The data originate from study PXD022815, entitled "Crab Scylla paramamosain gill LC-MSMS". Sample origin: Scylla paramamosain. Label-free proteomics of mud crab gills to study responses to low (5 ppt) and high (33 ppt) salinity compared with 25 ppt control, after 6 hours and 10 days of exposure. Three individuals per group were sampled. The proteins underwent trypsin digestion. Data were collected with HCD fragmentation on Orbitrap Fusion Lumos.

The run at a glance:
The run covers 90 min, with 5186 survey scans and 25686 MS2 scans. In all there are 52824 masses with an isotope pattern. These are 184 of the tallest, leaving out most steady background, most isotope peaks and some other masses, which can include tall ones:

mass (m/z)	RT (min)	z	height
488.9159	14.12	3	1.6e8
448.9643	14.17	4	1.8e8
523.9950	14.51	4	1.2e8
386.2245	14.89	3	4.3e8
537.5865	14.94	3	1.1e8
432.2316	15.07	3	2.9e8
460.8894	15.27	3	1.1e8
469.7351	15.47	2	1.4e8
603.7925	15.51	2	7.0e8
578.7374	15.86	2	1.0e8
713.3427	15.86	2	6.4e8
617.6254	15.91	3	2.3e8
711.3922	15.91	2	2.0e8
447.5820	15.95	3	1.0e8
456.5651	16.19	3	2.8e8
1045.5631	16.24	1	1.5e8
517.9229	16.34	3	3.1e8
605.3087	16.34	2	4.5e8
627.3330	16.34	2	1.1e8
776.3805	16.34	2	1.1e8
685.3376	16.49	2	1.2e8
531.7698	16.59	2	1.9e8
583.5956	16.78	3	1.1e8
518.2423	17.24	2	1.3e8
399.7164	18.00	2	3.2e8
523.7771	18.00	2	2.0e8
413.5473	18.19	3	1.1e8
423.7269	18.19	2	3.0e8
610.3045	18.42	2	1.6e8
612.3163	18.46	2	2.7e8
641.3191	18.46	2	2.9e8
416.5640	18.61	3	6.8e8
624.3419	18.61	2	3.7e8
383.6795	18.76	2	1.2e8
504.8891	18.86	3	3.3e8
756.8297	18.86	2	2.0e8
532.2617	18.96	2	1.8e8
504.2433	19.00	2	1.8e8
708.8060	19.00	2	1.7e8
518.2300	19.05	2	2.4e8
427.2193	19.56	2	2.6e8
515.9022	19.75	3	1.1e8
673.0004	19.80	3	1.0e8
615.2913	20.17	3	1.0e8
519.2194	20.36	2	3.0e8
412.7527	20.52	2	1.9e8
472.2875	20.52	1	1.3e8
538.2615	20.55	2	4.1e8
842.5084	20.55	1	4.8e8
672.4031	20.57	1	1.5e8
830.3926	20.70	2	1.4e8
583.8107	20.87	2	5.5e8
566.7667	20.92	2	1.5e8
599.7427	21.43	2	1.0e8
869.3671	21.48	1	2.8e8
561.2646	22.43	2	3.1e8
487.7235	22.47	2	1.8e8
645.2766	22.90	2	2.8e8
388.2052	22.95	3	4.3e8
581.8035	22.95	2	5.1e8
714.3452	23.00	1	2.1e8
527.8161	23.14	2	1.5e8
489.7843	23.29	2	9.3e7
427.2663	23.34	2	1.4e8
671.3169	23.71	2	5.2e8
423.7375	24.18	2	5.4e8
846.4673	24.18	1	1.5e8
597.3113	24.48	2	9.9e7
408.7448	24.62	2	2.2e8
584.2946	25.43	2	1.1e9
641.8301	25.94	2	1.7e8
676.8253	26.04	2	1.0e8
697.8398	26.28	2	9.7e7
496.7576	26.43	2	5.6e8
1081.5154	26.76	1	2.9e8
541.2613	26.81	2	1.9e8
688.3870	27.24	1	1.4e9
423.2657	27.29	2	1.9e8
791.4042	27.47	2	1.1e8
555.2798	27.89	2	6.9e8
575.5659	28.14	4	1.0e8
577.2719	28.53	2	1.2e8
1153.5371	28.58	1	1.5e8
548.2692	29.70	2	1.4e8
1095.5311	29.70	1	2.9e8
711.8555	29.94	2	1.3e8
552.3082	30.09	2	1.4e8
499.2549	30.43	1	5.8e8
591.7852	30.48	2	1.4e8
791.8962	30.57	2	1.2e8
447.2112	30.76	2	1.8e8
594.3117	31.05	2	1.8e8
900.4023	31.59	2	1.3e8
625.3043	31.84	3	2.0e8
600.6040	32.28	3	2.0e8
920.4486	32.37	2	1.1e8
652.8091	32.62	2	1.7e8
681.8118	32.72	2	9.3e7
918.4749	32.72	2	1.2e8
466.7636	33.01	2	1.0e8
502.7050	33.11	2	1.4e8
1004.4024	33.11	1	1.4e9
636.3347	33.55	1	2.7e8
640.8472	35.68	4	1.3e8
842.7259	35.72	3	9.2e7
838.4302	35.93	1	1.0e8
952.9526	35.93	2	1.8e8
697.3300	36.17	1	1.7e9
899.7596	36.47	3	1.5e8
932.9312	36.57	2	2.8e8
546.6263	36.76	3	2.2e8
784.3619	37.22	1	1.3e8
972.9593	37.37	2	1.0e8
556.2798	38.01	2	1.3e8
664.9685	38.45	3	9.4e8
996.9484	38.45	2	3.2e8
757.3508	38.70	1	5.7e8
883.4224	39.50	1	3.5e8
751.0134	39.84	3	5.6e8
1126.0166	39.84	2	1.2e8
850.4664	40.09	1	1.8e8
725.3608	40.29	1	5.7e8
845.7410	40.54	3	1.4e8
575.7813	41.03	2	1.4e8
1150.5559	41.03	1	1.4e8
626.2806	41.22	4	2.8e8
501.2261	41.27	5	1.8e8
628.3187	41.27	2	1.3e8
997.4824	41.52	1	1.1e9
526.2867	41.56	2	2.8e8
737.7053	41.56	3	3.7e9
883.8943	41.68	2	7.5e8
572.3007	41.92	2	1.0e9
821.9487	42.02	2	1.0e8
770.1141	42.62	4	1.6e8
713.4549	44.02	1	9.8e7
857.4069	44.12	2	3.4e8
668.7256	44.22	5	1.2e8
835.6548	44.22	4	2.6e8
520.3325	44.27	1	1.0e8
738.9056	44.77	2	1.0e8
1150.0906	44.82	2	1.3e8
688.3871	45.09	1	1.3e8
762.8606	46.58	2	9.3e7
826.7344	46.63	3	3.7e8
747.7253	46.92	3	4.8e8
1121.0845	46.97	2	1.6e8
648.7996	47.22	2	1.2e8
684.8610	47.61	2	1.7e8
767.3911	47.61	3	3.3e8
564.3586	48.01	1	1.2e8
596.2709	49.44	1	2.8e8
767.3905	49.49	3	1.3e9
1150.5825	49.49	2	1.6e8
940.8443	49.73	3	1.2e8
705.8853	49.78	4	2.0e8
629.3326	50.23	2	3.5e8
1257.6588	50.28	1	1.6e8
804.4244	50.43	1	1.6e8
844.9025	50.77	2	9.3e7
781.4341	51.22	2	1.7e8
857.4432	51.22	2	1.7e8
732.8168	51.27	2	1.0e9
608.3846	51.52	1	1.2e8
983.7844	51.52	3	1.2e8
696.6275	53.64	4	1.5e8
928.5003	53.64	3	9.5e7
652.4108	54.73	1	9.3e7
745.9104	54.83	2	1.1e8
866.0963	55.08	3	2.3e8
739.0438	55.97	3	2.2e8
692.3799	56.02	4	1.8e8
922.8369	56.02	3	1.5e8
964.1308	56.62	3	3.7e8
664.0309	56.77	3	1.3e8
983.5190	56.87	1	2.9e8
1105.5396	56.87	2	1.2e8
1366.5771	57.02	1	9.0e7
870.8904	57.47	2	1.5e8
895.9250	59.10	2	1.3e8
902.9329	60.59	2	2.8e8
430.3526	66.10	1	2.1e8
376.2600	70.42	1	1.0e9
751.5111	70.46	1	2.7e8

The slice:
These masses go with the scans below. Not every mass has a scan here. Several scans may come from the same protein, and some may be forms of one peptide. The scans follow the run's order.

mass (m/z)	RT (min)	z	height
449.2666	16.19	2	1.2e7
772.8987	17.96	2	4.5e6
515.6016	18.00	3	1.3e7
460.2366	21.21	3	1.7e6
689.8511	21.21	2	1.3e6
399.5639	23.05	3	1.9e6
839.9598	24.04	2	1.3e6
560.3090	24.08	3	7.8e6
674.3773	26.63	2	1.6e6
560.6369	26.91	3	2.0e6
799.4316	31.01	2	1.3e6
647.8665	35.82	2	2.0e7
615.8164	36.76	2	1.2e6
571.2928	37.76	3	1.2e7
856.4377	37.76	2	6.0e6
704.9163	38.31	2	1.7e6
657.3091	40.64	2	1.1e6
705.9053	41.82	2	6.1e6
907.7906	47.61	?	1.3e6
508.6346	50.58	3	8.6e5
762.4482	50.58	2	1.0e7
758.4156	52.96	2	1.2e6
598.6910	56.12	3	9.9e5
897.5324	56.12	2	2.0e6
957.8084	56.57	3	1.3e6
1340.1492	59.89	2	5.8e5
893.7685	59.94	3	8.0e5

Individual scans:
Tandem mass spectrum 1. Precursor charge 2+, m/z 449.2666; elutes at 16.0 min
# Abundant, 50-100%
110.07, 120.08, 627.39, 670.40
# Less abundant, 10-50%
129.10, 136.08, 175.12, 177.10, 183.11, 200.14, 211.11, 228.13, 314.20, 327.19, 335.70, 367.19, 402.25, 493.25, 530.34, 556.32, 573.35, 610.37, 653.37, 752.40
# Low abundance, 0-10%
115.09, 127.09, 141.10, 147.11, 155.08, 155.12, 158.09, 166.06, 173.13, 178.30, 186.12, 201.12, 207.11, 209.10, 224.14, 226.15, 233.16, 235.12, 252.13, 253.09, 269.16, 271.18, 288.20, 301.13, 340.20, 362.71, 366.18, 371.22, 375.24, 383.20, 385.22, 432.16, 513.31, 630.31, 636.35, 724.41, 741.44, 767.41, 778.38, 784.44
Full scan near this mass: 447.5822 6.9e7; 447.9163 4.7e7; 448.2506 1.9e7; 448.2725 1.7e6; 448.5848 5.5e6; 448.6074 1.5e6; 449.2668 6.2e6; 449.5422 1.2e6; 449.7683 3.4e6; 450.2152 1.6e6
ID: INPK(+43.01)NLR (85%); alternatively something else (15%)
Protein: N-myc downstream regulated (O3P69_004730, A0AAW0UAY8)
Marked peaks: 175.12 [y1], 288.20 [y2], 402.25 [y3], 573.35 [y4], 670.40 [y5], 335.70 [y5^2+], 784.44 [y6], 228.13 [b2], 158.09 [y1-17], 271.18 [y2-17], 385.22 [y3-17], 556.32 [y4-17], 653.37 [y5-17], 327.19 [y5-17^2+], 767.41 [y6-17], 211.11 [b2-17], 200.14 [a2], 383.20 [int NPK(+43.01)]

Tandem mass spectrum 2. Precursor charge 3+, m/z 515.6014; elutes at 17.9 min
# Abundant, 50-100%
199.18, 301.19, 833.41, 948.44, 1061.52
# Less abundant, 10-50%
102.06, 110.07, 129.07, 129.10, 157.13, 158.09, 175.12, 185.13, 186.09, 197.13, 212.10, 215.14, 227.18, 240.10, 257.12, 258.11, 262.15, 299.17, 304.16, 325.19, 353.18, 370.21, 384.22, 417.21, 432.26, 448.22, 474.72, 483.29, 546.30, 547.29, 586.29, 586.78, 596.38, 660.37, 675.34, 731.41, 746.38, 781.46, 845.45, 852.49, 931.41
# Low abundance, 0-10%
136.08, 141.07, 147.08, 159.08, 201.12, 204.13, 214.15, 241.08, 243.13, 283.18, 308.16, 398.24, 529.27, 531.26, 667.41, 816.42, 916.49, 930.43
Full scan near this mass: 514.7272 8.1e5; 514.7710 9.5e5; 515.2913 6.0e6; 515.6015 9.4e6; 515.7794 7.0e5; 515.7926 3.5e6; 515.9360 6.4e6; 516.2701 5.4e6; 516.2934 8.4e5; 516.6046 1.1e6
ID: LIEQLDSAENKER (99%)
Protein: N-myc downstream regulated (O3P69_004730, A0AAW0UAY8)
Marked peaks: 175.12 [y1], 304.16 [y2], 432.26 [y3], 546.30 [y4], 675.34 [y5], 746.38 [y6], 833.41 [y7], 417.21 [y7^2+], 948.44 [y8], 474.72 [y8^2+], 1061.52 [y9], 531.26 [y9^2+], 227.18 [b2], 158.09 [y1-17], 529.27 [y4-17], 930.43 [y8-18], 931.41 [y8-17], 586.29 [y10-18^2+], 586.78 [y10-17^2+], 199.18 [a2], 141.07 [int SA-18], 159.08 [int SA], 215.14 [int IE-28], 240.10 [int EQ-18], 243.13 [int IE], 258.11 [int EQ], 102.06 [imm(E)]
Likely co-fragmented peptide: IANAIVM(+15.99)PGK (2+, m/z 515.29): 185.13 [b2], 204.13 [y2], 299.17 [b3], 301.19 [y3], 370.21 [b4], 448.22 [y4], 483.29 [b5], 547.29 [y5], 660.37 [y6], 731.41 [y7], 845.45 [y8], 916.49 [y9]

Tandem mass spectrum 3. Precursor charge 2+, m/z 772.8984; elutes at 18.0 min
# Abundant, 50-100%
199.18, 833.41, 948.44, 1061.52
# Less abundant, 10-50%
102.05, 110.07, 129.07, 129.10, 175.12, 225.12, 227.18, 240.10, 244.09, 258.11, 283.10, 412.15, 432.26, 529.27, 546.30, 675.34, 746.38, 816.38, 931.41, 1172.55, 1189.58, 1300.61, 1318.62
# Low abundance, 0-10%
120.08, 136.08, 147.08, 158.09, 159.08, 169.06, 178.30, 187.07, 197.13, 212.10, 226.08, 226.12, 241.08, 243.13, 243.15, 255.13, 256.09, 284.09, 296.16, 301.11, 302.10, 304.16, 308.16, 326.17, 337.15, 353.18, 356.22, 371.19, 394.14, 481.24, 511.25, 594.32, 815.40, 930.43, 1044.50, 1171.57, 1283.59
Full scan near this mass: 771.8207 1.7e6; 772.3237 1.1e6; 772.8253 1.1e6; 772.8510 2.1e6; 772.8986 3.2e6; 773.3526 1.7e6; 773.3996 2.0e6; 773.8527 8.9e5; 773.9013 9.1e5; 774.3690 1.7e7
Same neutral mass as scan 2, at another charge and at about the same time. Shared peaks include that scan's y2, y3, y4, y5, y6, y7, y8 and y9.
ID: LIEQLDSAENKER (99%)
Protein: N-myc downstream regulated (O3P69_004730, A0AAW0UAY8)
Marked peaks: 175.12 [y1], 304.16 [y2], 432.26 [y3], 546.30 [y4], 675.34 [y5], 746.38 [y6], 833.41 [y7], 948.44 [y8], 1061.52 [y9], 1189.58 [y10], 1318.62 [y11], 227.18 [b2], 356.22 [b3], 158.09 [y1-17], 529.27 [y4-17], 815.40 [y7-18], 816.38 [y7-17], 930.43 [y8-18], 931.41 [y8-17], 1044.50 [y9-17], 1171.57 [y10-18], 1172.55 [y10-17], 1300.61 [y11-18], 199.18 [a2], 159.08 [int SA], 225.12 [int IE-18], 226.08 [int EN-18], 240.10 [int EQ-18], 243.13 [int IE], 243.15 [int NK], 244.09 [int EN], 258.11 [int EQ], 353.18 [int IEQ-18], 371.19 [int IEQ], 102.05 [imm(E)]

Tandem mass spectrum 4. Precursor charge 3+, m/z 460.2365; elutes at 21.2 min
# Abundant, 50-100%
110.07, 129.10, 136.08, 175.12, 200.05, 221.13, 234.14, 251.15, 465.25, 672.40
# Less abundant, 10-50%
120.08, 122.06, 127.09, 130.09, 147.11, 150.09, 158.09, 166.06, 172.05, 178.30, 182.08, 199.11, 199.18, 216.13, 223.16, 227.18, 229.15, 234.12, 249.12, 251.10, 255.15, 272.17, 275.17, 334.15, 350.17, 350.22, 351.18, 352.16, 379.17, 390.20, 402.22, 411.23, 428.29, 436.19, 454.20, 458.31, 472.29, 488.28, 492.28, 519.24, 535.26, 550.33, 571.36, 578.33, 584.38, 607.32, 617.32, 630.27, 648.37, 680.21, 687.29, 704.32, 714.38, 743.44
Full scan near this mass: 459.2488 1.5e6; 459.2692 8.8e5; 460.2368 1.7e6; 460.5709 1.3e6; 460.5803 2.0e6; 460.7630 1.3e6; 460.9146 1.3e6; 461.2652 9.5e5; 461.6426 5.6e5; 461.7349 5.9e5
ID: IHVDIPGQEDGAK (99%)
Protein: N-myc downstream regulated (O3P69_004730, A0AAW0UAY8)
Marked peaks: 147.11 [y1], 275.17 [y3], 390.20 [y4], 519.24 [y5], 704.32 [y7], 251.15 [b2], 350.22 [b3], 465.25 [b4], 578.33 [b5], 129.10 [y1-18], 130.09 [y1-17], 630.27 [y6-17], 687.29 [y7-17], 223.16 [a2], 550.33 [a5], 352.16 [int HVD], 110.07 [imm(H)]

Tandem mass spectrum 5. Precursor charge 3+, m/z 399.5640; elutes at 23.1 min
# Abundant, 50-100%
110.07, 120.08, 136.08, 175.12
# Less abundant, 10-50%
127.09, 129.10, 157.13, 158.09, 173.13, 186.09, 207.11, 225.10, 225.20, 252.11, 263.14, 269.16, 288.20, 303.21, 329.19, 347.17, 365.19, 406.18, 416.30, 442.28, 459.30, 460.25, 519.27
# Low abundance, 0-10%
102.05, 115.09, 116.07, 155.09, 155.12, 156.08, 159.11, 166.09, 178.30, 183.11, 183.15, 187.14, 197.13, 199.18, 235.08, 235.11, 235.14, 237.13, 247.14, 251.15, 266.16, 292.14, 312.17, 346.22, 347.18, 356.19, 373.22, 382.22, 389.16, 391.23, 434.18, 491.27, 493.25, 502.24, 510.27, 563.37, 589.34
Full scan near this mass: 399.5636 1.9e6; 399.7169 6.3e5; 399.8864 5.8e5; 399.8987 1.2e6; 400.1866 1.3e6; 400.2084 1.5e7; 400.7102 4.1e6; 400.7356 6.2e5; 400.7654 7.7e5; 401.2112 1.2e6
ID: KYVEAFLK(+43.01)R (90%)
Protein: N-myc downstream regulated (O3P69_004730, A0AAW0UAY8)
Marked peaks: 175.12 [y1], 346.22 [y2], 459.30 [y3], 391.23 [b3], 158.09 [y1-17], 329.19 [y2-17], 442.28 [y3-17], 589.34 [y4-17], 373.22 [b3-18], 102.05 [imm(E)], 120.08 [imm(F)], 136.08 [imm(Y)]

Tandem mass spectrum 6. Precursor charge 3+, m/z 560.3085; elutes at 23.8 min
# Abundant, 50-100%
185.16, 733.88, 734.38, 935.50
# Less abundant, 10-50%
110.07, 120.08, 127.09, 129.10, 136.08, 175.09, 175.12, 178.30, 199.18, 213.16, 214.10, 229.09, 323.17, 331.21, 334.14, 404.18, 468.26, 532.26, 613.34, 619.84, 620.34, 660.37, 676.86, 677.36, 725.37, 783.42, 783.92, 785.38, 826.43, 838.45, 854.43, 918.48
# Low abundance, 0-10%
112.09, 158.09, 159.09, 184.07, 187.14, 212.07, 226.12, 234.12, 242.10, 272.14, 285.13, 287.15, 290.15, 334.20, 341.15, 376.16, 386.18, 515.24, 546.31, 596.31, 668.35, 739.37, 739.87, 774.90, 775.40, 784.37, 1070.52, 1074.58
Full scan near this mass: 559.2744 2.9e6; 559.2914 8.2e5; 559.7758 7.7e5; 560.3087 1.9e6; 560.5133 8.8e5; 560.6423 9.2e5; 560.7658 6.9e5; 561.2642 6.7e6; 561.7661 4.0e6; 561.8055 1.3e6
ID: IVNNFRPPQPLNNR (99%)
Protein: Carbonic anhydrase (O3P69_014274, A0AAW0TB33)
Marked peaks: 175.12 [y1], 613.34 [y5], 838.45 [y7], 935.50 [y8], 468.26 [y8^2+], 546.31 [y9^2+], 619.84 [y10^2+], 676.86 [y11^2+], 733.88 [y12^2+], 783.42 [y13^2+], 213.16 [b2], 158.09 [y1-17], 272.14 [y2-17], 386.18 [y3-17], 596.31 [y5-17], 918.48 [y8-17], 1074.58 [y9-17], 668.35 [y11-17^2+], 725.37 [y12-17^2+], 774.90 [y13-17^2+], 185.16 [a2], 226.12 [int PQ], 229.09 [int NN], 323.17 [int PPQ], 376.16 [int NNF], 532.26 [int NNFR], 112.09 [imm(R-17)], 120.08 [imm(F)], 620.34 [y10^2+ iso1], 677.36 [y11^2+ iso1], 734.38 [y12^2+ iso1], 775.40 [y13-17^2+ iso1], 783.92 [y13^2+ iso1]

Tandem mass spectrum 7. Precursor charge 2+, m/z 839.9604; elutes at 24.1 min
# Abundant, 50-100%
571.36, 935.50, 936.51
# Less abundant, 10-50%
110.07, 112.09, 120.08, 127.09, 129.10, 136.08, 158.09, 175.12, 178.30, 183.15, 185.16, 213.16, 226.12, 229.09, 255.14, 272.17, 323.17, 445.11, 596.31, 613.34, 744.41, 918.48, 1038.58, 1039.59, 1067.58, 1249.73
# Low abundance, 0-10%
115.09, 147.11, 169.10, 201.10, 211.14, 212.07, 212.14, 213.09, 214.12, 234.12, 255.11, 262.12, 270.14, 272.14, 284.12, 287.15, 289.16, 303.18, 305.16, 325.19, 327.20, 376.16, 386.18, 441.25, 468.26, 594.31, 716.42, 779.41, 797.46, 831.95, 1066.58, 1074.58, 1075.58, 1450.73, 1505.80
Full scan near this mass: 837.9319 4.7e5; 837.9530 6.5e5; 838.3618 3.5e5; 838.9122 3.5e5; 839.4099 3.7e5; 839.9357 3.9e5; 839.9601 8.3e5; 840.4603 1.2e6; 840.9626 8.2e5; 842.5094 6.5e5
Same neutral mass as scan 6, at another charge and at about the same time. The peaks in common include that scan's b2, y1, y5, y8 and y8^2+.
ID: IVNNFRPPQPLNNR (99%)
Protein: Carbonic anhydrase (O3P69_014274, A0AAW0TB33)
Marked peaks: 175.12 [y1], 289.16 [y2], 613.34 [y5], 935.50 [y8], 468.26 [y8^2+], 213.16 [b2], 327.20 [b3], 441.25 [b4], 744.41 [b6], 1066.58 [b9], 158.09 [y1-17], 272.14 [y2-17], 386.18 [y3-17], 596.31 [y5-17], 918.48 [y8-17], 1074.58 [y9-17], 185.16 [a2], 716.42 [a6], 1038.58 [a9], 323.17 [int PPQ], 325.19 [int PLN], 376.16 [int NNF], 112.09 [imm(R-17)], 120.08 [imm(F)], 936.51 [y8 iso1]

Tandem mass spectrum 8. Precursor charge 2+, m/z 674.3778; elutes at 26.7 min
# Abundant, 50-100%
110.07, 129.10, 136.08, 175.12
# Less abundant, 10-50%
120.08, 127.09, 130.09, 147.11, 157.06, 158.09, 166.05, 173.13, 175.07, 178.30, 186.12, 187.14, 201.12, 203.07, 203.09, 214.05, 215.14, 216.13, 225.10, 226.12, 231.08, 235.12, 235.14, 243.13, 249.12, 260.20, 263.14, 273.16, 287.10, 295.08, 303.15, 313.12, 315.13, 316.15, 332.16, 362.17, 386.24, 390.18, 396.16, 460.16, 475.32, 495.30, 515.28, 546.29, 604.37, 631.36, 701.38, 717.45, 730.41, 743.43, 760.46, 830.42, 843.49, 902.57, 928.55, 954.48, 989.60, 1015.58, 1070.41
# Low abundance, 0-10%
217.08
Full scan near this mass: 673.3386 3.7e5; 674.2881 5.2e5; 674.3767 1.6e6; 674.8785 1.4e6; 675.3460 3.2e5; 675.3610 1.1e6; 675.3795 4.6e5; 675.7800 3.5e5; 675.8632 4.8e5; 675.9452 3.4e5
ID: none found

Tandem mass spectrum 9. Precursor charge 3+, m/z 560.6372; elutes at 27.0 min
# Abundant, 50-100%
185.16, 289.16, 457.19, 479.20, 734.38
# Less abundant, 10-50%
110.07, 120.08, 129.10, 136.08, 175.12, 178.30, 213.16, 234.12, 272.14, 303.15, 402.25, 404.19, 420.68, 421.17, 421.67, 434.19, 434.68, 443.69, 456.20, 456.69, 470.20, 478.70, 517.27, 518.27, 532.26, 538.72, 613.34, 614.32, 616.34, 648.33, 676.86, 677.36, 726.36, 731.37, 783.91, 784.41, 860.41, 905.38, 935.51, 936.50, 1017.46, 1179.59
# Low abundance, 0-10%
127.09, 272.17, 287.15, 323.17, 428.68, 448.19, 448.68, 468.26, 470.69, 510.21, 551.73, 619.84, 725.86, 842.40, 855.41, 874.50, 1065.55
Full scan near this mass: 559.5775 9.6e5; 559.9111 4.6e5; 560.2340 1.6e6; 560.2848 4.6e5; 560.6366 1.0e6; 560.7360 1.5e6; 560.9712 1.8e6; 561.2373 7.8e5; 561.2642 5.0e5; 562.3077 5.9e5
Against scan 7, the neutral mass is about 0.98 Da heavier. The peaks in common include scan 7's b2, y1 and y2. Shifted by that mass: scan 7's y5 to 614.32, y8 to 936.50.
ID: IVNNFRPPQPLN(+0.98)NR (75%); alternatively IVN(+0.98)NFRPPQPLNNR (15%)
Too few site-determining ions to place the modification firmly.
Protein: Carbonic anhydrase (O3P69_014274, A0AAW0TB33)
Marked peaks, taking the likeliest candidate: 175.12 [y1], 289.16 [y2], 404.19 [y3], 517.27 [y4], 614.32 [y5], 936.50 [y8], 677.36 [y11^2+], 734.38 [y12^2+], 783.91 [y13^2+], 213.16 [b2], 272.14 [y2-17], 725.86 [y12-17^2+], 185.16 [a2], 323.17 [int PPQ], 532.26 [int NNFR], 648.33 [int PPQPLN(+0.98)], 120.08 [imm(F)], 726.36 [y12-17^2+ iso1], 784.41 [y13^2+ iso1]

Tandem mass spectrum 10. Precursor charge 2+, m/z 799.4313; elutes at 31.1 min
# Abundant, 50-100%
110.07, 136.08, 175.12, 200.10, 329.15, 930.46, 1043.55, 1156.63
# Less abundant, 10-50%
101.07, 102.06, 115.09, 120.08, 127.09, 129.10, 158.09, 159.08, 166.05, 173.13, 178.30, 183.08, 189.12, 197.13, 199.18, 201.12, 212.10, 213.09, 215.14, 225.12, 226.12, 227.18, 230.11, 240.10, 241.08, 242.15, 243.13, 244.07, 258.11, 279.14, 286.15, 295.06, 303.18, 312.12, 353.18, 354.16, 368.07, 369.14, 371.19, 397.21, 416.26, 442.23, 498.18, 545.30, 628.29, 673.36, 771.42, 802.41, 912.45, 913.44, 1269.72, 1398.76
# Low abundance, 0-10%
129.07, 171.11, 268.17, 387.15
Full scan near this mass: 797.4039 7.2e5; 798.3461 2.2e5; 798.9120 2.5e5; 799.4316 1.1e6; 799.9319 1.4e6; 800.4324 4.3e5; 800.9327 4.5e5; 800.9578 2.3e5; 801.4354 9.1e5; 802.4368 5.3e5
ID: AQEILIQEQEIQR (99%)
Protein: Flotillin-1 (V9I2Y8)
Marked peaks: 175.12 [y1], 303.18 [y2], 416.26 [y3], 545.30 [y4], 673.36 [y5], 802.41 [y6], 930.46 [y7], 1043.55 [y8], 1156.63 [y9], 1269.72 [y10], 1398.76 [y11], 200.10 [b2], 329.15 [b3], 442.23 [b4], 158.09 [y1-17], 286.15 [y2-17], 912.45 [y7-18], 913.44 [y7-17], 183.08 [b2-17], 312.12 [b3-17], 199.18 [int IL-28], 215.14 [int EI-28], 225.12 [int EI-18], 227.18 [int IL], 230.11 [int QE-28], 240.10 [int QE-18], 242.15 [int IQ], 243.13 [int EI], 258.11 [int QE], 353.18 [int QEI-18], 369.14 [int EQE-18], 371.19 [int QEI], 387.15 [int EQE], 101.07 [imm(Q)], 102.06 [imm(E)]

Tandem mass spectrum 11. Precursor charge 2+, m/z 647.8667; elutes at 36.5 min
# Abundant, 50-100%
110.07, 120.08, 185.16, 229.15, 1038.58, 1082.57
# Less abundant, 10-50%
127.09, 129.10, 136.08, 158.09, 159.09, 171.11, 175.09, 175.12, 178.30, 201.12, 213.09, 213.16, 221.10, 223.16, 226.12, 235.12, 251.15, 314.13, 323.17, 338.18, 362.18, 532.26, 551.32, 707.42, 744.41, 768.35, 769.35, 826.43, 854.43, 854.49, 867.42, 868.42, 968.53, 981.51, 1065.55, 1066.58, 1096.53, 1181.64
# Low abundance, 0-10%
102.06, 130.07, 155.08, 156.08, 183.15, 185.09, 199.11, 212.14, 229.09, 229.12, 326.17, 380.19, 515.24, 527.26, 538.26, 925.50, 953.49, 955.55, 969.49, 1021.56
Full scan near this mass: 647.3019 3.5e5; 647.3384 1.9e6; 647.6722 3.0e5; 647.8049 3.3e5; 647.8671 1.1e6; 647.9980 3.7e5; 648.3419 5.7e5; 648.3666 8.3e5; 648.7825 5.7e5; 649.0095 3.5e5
Compared with scan 6, the neutral mass is about 384.18 Da lighter. The peaks in common include that scan's b2. Shifted by that mass: scan 6's y5 to 229.15 (y2 here), y8 to 551.32 (y5 here).
ID: IVNNFRPPQPL (99%)
Protein: Carbonic anhydrase (O3P69_014274, A0AAW0TB33)
Marked peaks: 229.15 [y2], 551.32 [y5], 707.42 [y6], 854.49 [y7], 968.53 [y8], 1082.57 [y9], 1181.64 [y10], 213.16 [b2], 744.41 [b6], 1066.58 [b9], 1065.55 [y9-17], 185.16 [a2], 1038.58 [a9], 323.17 [int PPQ], 532.26 [int NNFR], 120.08 [imm(F)]

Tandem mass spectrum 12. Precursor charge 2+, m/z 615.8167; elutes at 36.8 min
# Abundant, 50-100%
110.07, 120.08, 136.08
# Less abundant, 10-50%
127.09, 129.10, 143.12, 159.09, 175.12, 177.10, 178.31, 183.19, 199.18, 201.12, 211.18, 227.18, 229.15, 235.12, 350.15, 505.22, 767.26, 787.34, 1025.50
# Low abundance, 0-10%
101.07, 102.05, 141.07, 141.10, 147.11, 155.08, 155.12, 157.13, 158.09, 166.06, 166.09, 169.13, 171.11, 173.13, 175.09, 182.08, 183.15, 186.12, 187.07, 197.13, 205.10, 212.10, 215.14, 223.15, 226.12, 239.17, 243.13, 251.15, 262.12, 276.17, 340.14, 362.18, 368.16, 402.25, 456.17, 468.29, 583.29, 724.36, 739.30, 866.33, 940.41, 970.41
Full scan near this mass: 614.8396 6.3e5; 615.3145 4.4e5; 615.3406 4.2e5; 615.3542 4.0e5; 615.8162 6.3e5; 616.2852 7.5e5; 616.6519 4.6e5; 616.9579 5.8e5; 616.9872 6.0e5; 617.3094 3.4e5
ID: no reliable match

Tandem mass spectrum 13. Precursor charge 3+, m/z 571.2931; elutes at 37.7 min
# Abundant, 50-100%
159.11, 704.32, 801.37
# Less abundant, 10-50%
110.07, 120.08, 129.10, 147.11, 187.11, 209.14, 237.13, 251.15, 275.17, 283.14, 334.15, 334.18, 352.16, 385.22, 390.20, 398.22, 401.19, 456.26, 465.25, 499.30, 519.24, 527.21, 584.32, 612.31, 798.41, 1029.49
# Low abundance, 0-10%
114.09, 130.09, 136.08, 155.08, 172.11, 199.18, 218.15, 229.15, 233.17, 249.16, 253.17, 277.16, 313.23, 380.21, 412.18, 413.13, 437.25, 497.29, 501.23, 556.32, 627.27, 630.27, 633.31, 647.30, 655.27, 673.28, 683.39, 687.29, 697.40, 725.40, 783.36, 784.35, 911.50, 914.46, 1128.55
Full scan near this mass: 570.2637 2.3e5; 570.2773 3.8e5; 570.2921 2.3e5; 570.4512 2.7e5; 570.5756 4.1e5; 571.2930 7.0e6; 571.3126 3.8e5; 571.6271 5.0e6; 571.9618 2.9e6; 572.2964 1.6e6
Relative to scan 4, this peptide measures about 333.17 Da heavier. Recurring here: scan 4's y1, y3, y4, y5 and y7. Moved by the same mass: that scan's b2 to 584.32 (b5 here), b3 to 683.39 (b6 here), b4 to 798.41 (b7 here), b5 to 911.50 (b8 here).
ID: SVFIHVDIPGQEDGAK (99%)
Protein: N-myc downstream regulated (O3P69_004730, A0AAW0UAY8)
Marked peaks: 147.11 [y1], 218.15 [y2], 275.17 [y3], 390.20 [y4], 519.24 [y5], 647.30 [y6], 704.32 [y7], 801.37 [y8], 401.19 [y8^2+], 914.46 [y9], 1029.49 [y10], 1128.55 [y11], 633.31 [y12^2+], 187.11 [b2], 334.18 [b3], 584.32 [b5], 683.39 [b6], 798.41 [b7], 911.50 [b8], 456.26 [b8^2+], 129.10 [y1-18], 130.09 [y1-17], 501.23 [y5-18], 630.27 [y6-17], 687.29 [y7-17], 783.36 [y8-18], 784.35 [y8-17], 159.11 [a2], 556.32 [a5], 155.08 [int PG], 209.14 [int HV-28], 237.13 [int HV], 251.15 [int IH], 283.14 [int PGQ], 352.16 [int HVD], 398.22 [int FIH], 412.18 [int PGQE], 465.25 [int IHVD], 497.29 [int VFIH], 527.21 [int PGQED], 110.07 [imm(H)], 120.08 [imm(F)]

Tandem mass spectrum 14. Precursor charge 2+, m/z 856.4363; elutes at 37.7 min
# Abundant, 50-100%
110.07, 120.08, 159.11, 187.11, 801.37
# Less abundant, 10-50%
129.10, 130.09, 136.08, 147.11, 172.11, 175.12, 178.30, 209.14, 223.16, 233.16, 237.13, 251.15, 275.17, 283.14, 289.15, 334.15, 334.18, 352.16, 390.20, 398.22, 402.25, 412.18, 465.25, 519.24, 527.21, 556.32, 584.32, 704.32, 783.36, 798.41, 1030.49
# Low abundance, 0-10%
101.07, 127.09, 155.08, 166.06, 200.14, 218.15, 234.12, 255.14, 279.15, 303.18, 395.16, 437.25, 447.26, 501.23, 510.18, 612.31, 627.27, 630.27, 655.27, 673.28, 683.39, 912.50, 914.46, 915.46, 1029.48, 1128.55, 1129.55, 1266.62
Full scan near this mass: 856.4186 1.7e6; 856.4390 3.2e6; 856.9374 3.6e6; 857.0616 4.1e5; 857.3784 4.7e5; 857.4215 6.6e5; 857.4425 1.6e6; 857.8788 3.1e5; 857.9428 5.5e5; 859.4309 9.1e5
The same neutral mass as scan 13, at another charge and at about the same time. Recurring here: that scan's y3, y4, y5, y7, y8, y9, y10 and y11.
ID: SVFIHVDIPGQEDGAK (99%)
Protein: N-myc downstream regulated (O3P69_004730, A0AAW0UAY8)
Marked peaks: 147.11 [y1], 218.15 [y2], 275.17 [y3], 390.20 [y4], 519.24 [y5], 704.32 [y7], 801.37 [y8], 914.46 [y9], 1029.48 [y10], 1128.55 [y11], 187.11 [b2], 334.18 [b3], 447.26 [b4], 584.32 [b5], 683.39 [b6], 798.41 [b7], 129.10 [y1-18], 130.09 [y1-17], 200.14 [y2-18], 501.23 [y5-18], 630.27 [y6-17], 783.36 [y8-18], 159.11 [a2], 556.32 [a5], 127.09 [int PG-28], 155.08 [int PG], 209.14 [int HV-28], 223.16 [int IH-28], 237.13 [int HV], 251.15 [int IH], 283.14 [int PGQ], 352.16 [int HVD], 398.22 [int FIH], 412.18 [int PGQE], 465.25 [int IHVD], 527.21 [int PGQED], 101.07 [imm(Q)], 110.07 [imm(H)], 120.08 [imm(F)], 1129.55 [y11 iso1]

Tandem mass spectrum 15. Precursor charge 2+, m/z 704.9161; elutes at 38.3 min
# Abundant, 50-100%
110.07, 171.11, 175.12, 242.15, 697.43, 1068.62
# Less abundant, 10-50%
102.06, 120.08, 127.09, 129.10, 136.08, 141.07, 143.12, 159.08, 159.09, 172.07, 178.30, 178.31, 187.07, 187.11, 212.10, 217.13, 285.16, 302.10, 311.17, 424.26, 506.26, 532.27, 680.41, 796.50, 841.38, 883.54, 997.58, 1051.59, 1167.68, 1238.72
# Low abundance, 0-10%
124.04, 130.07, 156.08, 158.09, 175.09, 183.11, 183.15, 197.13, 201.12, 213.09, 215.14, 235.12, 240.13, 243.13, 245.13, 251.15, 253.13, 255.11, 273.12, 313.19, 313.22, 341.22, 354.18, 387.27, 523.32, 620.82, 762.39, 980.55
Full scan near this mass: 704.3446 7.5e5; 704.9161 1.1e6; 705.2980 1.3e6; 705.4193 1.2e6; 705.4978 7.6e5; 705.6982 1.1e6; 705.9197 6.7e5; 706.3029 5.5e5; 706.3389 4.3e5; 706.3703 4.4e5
ID: AVAVANSVPNVLVR (99%)
Protein: Uncharacterized protein (O3P69_011227, A0AAW0SUM8)
Marked peaks: 175.12 [y1], 387.27 [y3], 697.43 [y6], 796.50 [y7], 883.54 [y8], 997.58 [y9], 1068.62 [y10], 1167.68 [y11], 1238.72 [y12], 171.11 [b2], 242.15 [b3], 341.22 [b4], 158.09 [y1-17], 680.41 [y6-17], 980.55 [y9-17], 1051.59 [y10-17], 143.12 [a2], 313.22 [a4], 187.11 [int SV], 197.13 [int VP], 212.10 [int PN], 255.11 [int ANS-18], 273.12 [int ANS], 285.16 [int VAN], 311.17 [int VPN], 424.26 [int PNVL], 523.32 [int PNVLV]

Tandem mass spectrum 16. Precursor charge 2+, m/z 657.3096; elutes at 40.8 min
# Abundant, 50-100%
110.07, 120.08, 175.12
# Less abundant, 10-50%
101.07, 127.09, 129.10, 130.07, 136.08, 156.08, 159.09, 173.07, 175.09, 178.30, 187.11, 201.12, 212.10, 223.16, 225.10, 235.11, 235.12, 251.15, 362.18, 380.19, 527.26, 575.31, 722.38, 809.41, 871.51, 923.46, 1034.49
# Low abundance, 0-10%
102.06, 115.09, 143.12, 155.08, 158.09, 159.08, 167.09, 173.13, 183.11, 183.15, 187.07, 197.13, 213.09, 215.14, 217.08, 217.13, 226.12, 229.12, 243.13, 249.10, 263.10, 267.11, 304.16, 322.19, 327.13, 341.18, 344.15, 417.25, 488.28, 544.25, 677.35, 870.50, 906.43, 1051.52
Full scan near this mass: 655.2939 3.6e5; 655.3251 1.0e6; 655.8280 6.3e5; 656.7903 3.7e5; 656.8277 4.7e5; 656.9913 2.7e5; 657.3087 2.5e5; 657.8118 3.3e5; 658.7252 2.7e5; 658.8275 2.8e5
ID: DFQNSFSALER (99%)
Protein: Delta(3,5)-Delta(2,4)-dienoyl-CoA isomerase, mitochondrial (O3P69_019422, A0AAW0SZT9)
Marked peaks: 175.12 [y1], 304.16 [y2], 417.25 [y3], 488.28 [y4], 575.31 [y5], 722.38 [y6], 809.41 [y7], 923.46 [y8], 1051.52 [y9], 263.10 [b2], 158.09 [y1-17], 906.43 [y8-17], 1034.49 [y9-17], 235.11 [a2], 101.07 [imm(Q)], 102.06 [imm(E)], 120.08 [imm(F)]

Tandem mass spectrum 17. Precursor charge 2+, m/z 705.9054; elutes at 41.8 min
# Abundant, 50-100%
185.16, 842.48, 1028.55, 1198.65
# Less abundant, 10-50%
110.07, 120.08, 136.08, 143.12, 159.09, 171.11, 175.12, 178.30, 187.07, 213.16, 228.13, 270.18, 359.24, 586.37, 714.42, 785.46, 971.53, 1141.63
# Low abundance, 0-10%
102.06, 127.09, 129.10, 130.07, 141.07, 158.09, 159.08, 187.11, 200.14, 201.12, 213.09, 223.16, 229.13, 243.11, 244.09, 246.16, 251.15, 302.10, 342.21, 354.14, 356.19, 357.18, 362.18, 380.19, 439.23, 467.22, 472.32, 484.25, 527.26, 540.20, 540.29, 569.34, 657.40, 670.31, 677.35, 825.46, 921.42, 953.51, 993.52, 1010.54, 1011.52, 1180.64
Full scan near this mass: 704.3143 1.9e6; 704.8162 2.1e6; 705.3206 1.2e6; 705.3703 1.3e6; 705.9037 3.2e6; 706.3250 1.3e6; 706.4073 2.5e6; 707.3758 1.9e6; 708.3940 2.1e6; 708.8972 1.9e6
ID: VIGLGEGAGANILAR (99%)
Protein: N-myc downstream regulated (O3P69_004730, A0AAW0UAY8)
Marked peaks: 175.12 [y1], 246.16 [y2], 359.24 [y3], 472.32 [y4], 586.37 [y5], 657.40 [y6], 714.42 [y7], 785.46 [y8], 842.48 [y9], 971.53 [y10], 1028.55 [y11], 1141.63 [y12], 1198.65 [y13], 213.16 [b2], 270.18 [b3], 158.09 [y1-17], 229.13 [y2-17], 342.21 [y3-17], 953.51 [y10-18], 1010.54 [y11-18], 1011.52 [y11-17], 1180.64 [y13-18], 185.16 [a2], 143.12 [int IG-28], 159.08 [int GE-28], 171.11 [int IG], 187.07 [int GE], 200.14 [int NI-28], 228.13 [int NI], 243.11 [int GAN], 244.09 [int GEG], 356.19 [int GANI], 357.18 [int GLGE], 102.06 [imm(E)]

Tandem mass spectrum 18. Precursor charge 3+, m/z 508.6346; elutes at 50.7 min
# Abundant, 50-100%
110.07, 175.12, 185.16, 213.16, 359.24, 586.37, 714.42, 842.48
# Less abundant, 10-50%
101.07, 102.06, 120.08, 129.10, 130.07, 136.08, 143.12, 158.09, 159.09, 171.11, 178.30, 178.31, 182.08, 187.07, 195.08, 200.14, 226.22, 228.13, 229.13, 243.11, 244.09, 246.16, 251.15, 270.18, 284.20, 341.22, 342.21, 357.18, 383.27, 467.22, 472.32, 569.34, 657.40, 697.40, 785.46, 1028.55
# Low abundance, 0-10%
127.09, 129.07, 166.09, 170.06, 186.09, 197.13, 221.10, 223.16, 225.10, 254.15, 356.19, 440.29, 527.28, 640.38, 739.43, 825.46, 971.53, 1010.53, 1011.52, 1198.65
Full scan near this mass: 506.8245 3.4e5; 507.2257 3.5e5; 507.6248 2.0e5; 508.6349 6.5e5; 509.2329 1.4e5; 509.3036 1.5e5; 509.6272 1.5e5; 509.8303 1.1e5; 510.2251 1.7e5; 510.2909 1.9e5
Compared with scan 17, the neutral mass is about 113.09 Da heavier. Shared peaks include that scan's y5, y6, y7, y8, y9, y10, y11 and y13. Shifted by that mass: that scan's b3 to 383.27 (b4 here).
ID: LVIGLGEGAGANILAR (99%)
Protein: N-myc downstream regulated (O3P69_004730, A0AAW0UAY8)
Marked peaks: 175.12 [y1], 246.16 [y2], 359.24 [y3], 472.32 [y4], 586.37 [y5], 657.40 [y6], 714.42 [y7], 785.46 [y8], 842.48 [y9], 971.53 [y10], 1028.55 [y11], 1198.65 [y13], 213.16 [b2], 383.27 [b4], 739.43 [b8], 158.09 [y1-17], 229.13 [y2-17], 342.21 [y3-17], 569.34 [y5-17], 640.38 [y6-17], 697.40 [y7-17], 825.46 [y9-17], 1010.53 [y11-18], 1011.52 [y11-17], 185.16 [a2], 101.07 [int GA-28], 129.07 [int GA], 143.12 [int IG-28], 171.11 [int IG], 186.09 [int AN], 187.07 [int GE], 200.14 [int NI-28], 228.13 [int NI], 243.11 [int GAN], 244.09 [int GEG], 270.18 [int VIG], 284.20 [int IGL], 341.22 [int NIL], 356.19 [int GANI], 357.18 [int GLGE], 102.06 [imm(E)]

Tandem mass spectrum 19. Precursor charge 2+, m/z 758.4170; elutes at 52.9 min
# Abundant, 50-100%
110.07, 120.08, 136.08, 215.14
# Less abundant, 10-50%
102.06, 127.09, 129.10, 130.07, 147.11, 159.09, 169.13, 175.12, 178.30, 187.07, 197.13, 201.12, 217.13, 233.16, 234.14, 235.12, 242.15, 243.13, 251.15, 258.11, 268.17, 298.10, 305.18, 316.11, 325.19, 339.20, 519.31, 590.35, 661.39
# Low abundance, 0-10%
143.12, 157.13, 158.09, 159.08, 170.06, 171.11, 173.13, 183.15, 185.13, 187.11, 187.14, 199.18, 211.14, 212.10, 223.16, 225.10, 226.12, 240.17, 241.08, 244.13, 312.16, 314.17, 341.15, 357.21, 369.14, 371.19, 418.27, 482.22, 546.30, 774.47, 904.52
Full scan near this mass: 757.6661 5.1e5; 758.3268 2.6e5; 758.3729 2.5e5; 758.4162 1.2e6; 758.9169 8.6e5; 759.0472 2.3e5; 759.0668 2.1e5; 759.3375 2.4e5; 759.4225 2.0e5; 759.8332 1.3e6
ID: LEEGALELAATIASK (99%)
Protein: Delta(3,5)-Delta(2,4)-dienoyl-CoA isomerase, mitochondrial (O3P69_019422, A0AAW0SZT9)
Marked peaks: 147.11 [y1], 234.14 [y2], 305.18 [y3], 418.27 [y4], 519.31 [y5], 590.35 [y6], 661.39 [y7], 774.47 [y8], 243.13 [b2], 129.10 [y1-18], 482.22 [b5-18], 215.14 [a2], 226.12 [int AAT-18], 242.15 [int GAL], 244.13 [int AAT], 258.11 [int EGA], 298.10 [int EEG-18], 314.17 [int ALE], 316.11 [int EEG], 357.21 [int LAAT], 371.19 [int EGAL], 102.06 [imm(E)]

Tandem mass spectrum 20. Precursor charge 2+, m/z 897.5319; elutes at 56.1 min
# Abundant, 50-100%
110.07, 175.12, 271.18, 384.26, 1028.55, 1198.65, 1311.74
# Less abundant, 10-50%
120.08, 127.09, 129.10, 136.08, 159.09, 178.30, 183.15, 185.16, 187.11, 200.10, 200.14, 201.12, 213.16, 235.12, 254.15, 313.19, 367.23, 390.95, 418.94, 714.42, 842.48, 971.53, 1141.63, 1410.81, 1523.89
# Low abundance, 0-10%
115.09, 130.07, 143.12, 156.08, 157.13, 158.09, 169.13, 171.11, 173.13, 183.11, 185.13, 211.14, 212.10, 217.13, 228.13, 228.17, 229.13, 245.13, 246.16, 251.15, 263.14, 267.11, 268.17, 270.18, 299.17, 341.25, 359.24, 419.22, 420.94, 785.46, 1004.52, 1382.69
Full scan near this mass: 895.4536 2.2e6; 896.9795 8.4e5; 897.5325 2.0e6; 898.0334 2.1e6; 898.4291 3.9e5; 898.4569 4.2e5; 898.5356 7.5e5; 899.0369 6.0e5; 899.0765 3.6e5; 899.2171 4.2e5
Compared with scan 18, the neutral mass is about 270.17 Da heavier. Recurring here: that scan's y2, y3, y7, y8, y9, y10, y11 and y13.
ID: VK(+43.01)LVIGLGEGAGANILAR (60%); alternatively (+43.01)-VKLVIGLGEGAGANILAR (25%)
Too few site-determining ions to place the modification firmly.
Protein: N-myc downstream regulated (O3P69_004730, A0AAW0UAY8)
Marked peaks, taking the likeliest candidate: 175.12 [y1], 246.16 [y2], 359.24 [y3], 714.42 [y7], 785.46 [y8], 842.48 [y9], 971.53 [y10], 1028.55 [y11], 1141.63 [y12], 1198.65 [y13], 1311.74 [y14], 1410.81 [y15], 1523.89 [y16], 271.18 [b2], 384.26 [b3], 158.09 [y1-17], 229.13 [y2-17], 254.15 [b2-17], 367.23 [b3-17], 143.12 [int IG-28], 157.13 [int LA-28], 171.11 [int IG], 185.13 [int LA], 185.16 [int LV-28], 200.10 [int AGA], 200.14 [int NI-28], 213.16 [int LV], 228.13 [int NI], 270.18 [int VIG], 299.17 [int ANI]

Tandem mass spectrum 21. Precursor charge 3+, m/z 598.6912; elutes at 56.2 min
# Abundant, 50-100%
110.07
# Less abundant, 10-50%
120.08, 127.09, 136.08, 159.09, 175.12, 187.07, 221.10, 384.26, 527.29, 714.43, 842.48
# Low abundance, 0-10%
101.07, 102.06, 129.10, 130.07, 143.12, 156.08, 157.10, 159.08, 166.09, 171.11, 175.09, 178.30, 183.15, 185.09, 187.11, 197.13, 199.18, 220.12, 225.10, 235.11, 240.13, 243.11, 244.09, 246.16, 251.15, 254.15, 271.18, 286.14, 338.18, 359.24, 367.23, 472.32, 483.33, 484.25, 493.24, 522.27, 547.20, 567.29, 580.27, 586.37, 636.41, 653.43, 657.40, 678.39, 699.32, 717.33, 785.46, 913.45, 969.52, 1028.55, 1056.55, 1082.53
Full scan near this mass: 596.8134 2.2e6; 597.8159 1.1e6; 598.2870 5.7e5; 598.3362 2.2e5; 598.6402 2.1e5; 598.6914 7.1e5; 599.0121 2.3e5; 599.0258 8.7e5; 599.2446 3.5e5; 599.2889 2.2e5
Relative to scan 18, the neutral mass is about 270.17 Da heavier. Recurring here: that scan's y3, y4, y5, y6, y7, y8, y9 and y11. Moved by the same mass: scan 18's b2 to 483.33 (b4 here), b4 to 653.43 (b6 here).
ID: VK(+43.01)LVIGLGEGAGANILAR (70%); alternatively (+43.01)-VKLVIGLGEGAGANILAR (20%)
Too few site-determining ions to place the modification firmly.
Protein: N-myc downstream regulated (O3P69_004730, A0AAW0UAY8)
Marked peaks, taking the likeliest candidate: 175.12 [y1], 246.16 [y2], 359.24 [y3], 472.32 [y4], 586.37 [y5], 657.40 [y6], 714.43 [y7], 785.46 [y8], 842.48 [y9], 1028.55 [y11], 271.18 [b2], 384.26 [b3], 483.33 [b4], 653.43 [b6], 254.15 [b2-17], 127.09 [b2-18^2+], 367.23 [b3-17], 636.41 [b6-17], 243.11 [int GAN], 244.09 [int GEG], 102.06 [imm(E)]

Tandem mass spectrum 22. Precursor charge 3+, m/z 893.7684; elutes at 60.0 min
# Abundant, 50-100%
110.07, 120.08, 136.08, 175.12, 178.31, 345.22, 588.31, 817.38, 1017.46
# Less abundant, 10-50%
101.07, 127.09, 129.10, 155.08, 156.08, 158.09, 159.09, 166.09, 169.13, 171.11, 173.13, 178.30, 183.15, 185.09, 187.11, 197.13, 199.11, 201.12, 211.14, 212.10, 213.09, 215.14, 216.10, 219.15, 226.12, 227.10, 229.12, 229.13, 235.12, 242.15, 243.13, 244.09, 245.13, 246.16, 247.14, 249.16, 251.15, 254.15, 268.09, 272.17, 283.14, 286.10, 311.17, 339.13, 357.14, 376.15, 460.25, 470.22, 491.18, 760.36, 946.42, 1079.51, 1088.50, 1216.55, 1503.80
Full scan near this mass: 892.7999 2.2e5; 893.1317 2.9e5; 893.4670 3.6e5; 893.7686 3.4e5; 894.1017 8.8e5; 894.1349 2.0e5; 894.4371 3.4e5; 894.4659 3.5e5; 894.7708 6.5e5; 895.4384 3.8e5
ID: VFTAGIDLM(+15.99)DLASIGAAAEGGDGADVAR (90%)
Protein: Delta(3,5)-Delta(2,4)-dienoyl-CoA isomerase, mitochondrial (O3P69_019422, A0AAW0SZT9)
Marked peaks: 175.12 [y1], 246.16 [y2], 345.22 [y3], 460.25 [y4], 588.31 [y6], 760.36 [y8], 817.38 [y9], 946.42 [y10], 1017.46 [y11], 1088.50 [y12], 1216.55 [y14], 247.14 [b2], 1079.51 [b10], 158.09 [y1-17], 219.15 [a2], 242.15 [int AGI], 244.09 [int EGG], 376.15 [int DLM(+15.99)], 491.18 [int DLM(+15.99)D], 120.08 [imm(F)]

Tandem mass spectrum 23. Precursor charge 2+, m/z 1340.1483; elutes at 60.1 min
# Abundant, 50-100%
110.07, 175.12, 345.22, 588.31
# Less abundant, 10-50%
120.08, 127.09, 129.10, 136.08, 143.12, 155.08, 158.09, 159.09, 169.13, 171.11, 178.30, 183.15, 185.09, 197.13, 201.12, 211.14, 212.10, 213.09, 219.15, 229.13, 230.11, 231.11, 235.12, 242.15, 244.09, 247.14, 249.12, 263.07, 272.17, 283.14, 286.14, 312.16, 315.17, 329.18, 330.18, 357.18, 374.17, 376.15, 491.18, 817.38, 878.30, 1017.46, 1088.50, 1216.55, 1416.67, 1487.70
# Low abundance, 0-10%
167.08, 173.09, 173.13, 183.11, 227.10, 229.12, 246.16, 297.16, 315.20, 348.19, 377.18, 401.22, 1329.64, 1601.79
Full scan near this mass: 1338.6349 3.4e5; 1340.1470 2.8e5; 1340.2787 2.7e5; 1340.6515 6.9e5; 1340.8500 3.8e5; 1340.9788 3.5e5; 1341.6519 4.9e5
The same neutral mass as scan 22, at another charge and at about the same time. The peaks in common include that scan's y1, y2, y3, y6, y9, y11, y12 and y14.
ID: VFTAGIDLM(+15.99)DLASIGAAAEGGDGADVAR (90%)
Protein: Delta(3,5)-Delta(2,4)-dienoyl-CoA isomerase, mitochondrial (O3P69_019422, A0AAW0SZT9)
Marked peaks: 175.12 [y1], 246.16 [y2], 345.22 [y3], 588.31 [y6], 817.38 [y9], 1017.46 [y11], 1088.50 [y12], 1216.55 [y14], 1329.64 [y15], 1416.67 [y16], 1487.70 [y17], 247.14 [b2], 348.19 [b3], 158.09 [y1-17], 330.18 [b3-18], 401.22 [b4-18], 219.15 [a2], 143.12 [int GI-28], 155.08 [int TA-18], 171.11 [int GI], 173.09 [int TA], 173.13 [int SI-28], 183.11 [int SI-18], 201.12 [int SI], 212.10 [int TAG-18], 229.12 [int ID], 230.11 [int TAG], 231.11 [int FT-18], 242.15 [int AGI], 244.09 [int EGG], 249.12 [int FT], 263.07 [int M(+15.99)D], 286.14 [int GID], 329.18 [int ASIG], 357.18 [int AGID], 376.15 [int DLM(+15.99)], 377.18 [int FTAG], 491.18 [int DLM(+15.99)D], 120.08 [imm(F)]

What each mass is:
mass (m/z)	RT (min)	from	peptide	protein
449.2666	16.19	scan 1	INPK(+43.01)NLR	N-myc downstream regulated (A0AAW0UAY8)
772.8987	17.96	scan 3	LIEQLDSAENKER	N-myc downstream regulated (A0AAW0UAY8)
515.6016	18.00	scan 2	LIEQLDSAENKER	N-myc downstream regulated (A0AAW0UAY8)
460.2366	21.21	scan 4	IHVDIPGQEDGAK	N-myc downstream regulated (A0AAW0UAY8)
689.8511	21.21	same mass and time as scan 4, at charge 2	IHVDIPGQEDGAK	N-myc downstream regulated (A0AAW0UAY8)
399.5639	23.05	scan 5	KYVEAFLK(+43.01)R	N-myc downstream regulated (A0AAW0UAY8)
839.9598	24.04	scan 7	IVNNFRPPQPLNNR	Carbonic anhydrase (A0AAW0TB33)
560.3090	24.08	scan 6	IVNNFRPPQPLNNR	Carbonic anhydrase (A0AAW0TB33)
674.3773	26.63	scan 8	unknown	-
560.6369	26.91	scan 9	IVNNFRPPQPLN(+0.98)NR (site uncertain)	Carbonic anhydrase (A0AAW0TB33)
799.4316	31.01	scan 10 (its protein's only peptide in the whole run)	AQEILIQEQEIQR	Flotillin-1 (V9I2Y8) (rests on one peptide)
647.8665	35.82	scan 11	IVNNFRPPQPL	Carbonic anhydrase (A0AAW0TB33)
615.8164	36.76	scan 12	unknown	-
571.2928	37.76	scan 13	SVFIHVDIPGQEDGAK	N-myc downstream regulated (A0AAW0UAY8)
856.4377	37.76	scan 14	SVFIHVDIPGQEDGAK	N-myc downstream regulated (A0AAW0UAY8)
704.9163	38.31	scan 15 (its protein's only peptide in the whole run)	AVAVANSVPNVLVR	Uncharacterized protein (A0AAW0SUM8) (rests on one peptide)
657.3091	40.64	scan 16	DFQNSFSALER	Delta(3,5)-Delta(2,4)-dienoyl-CoA isomerase, mitochondrial (A0AAW0SZT9)
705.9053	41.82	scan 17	VIGLGEGAGANILAR	N-myc downstream regulated (A0AAW0UAY8)
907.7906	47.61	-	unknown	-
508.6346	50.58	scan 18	LVIGLGEGAGANILAR	N-myc downstream regulated (A0AAW0UAY8)
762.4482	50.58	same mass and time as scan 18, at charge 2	LVIGLGEGAGANILAR	N-myc downstream regulated (A0AAW0UAY8)
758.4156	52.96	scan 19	LEEGALELAATIASK	Delta(3,5)-Delta(2,4)-dienoyl-CoA isomerase, mitochondrial (A0AAW0SZT9)
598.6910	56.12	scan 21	VK(+43.01)LVIGLGEGAGANILAR (site uncertain)	N-myc downstream regulated (A0AAW0UAY8)
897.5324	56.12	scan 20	VK(+43.01)LVIGLGEGAGANILAR (site uncertain)	N-myc downstream regulated (A0AAW0UAY8)
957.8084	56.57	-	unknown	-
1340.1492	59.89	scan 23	VFTAGIDLM(+15.99)DLASIGAAAEGGDGADVAR	Delta(3,5)-Delta(2,4)-dienoyl-CoA isomerase, mitochondrial (A0AAW0SZT9)
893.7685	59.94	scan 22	VFTAGIDLM(+15.99)DLASIGAAAEGGDGADVAR	Delta(3,5)-Delta(2,4)-dienoyl-CoA isomerase, mitochondrial (A0AAW0SZT9)

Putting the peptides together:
- Scans 1, 2, 3, 4, 5, 13, 14, 17, 18, 20 and 21: 8 peptides of N-myc downstream regulated (O3P69_004730, A0AAW0UAY8). These scans cover residues 60-75, 102-119, 178-190 and 203-218 of its 346 residues.
- Scans 6, 7, 9 and 11: 2 peptides of Carbonic anhydrase (O3P69_014274, A0AAW0TB33). These scans cover residues 260-273 of its 308 residues.
- Scans 16, 19, 22 and 23: 3 peptides of Delta(3,5)-Delta(2,4)-dienoyl-CoA isomerase, mitochondrial (O3P69_019422, A0AAW0SZT9). These scans cover residues 99-126, 137-147 and 242-256 of its 316 residues.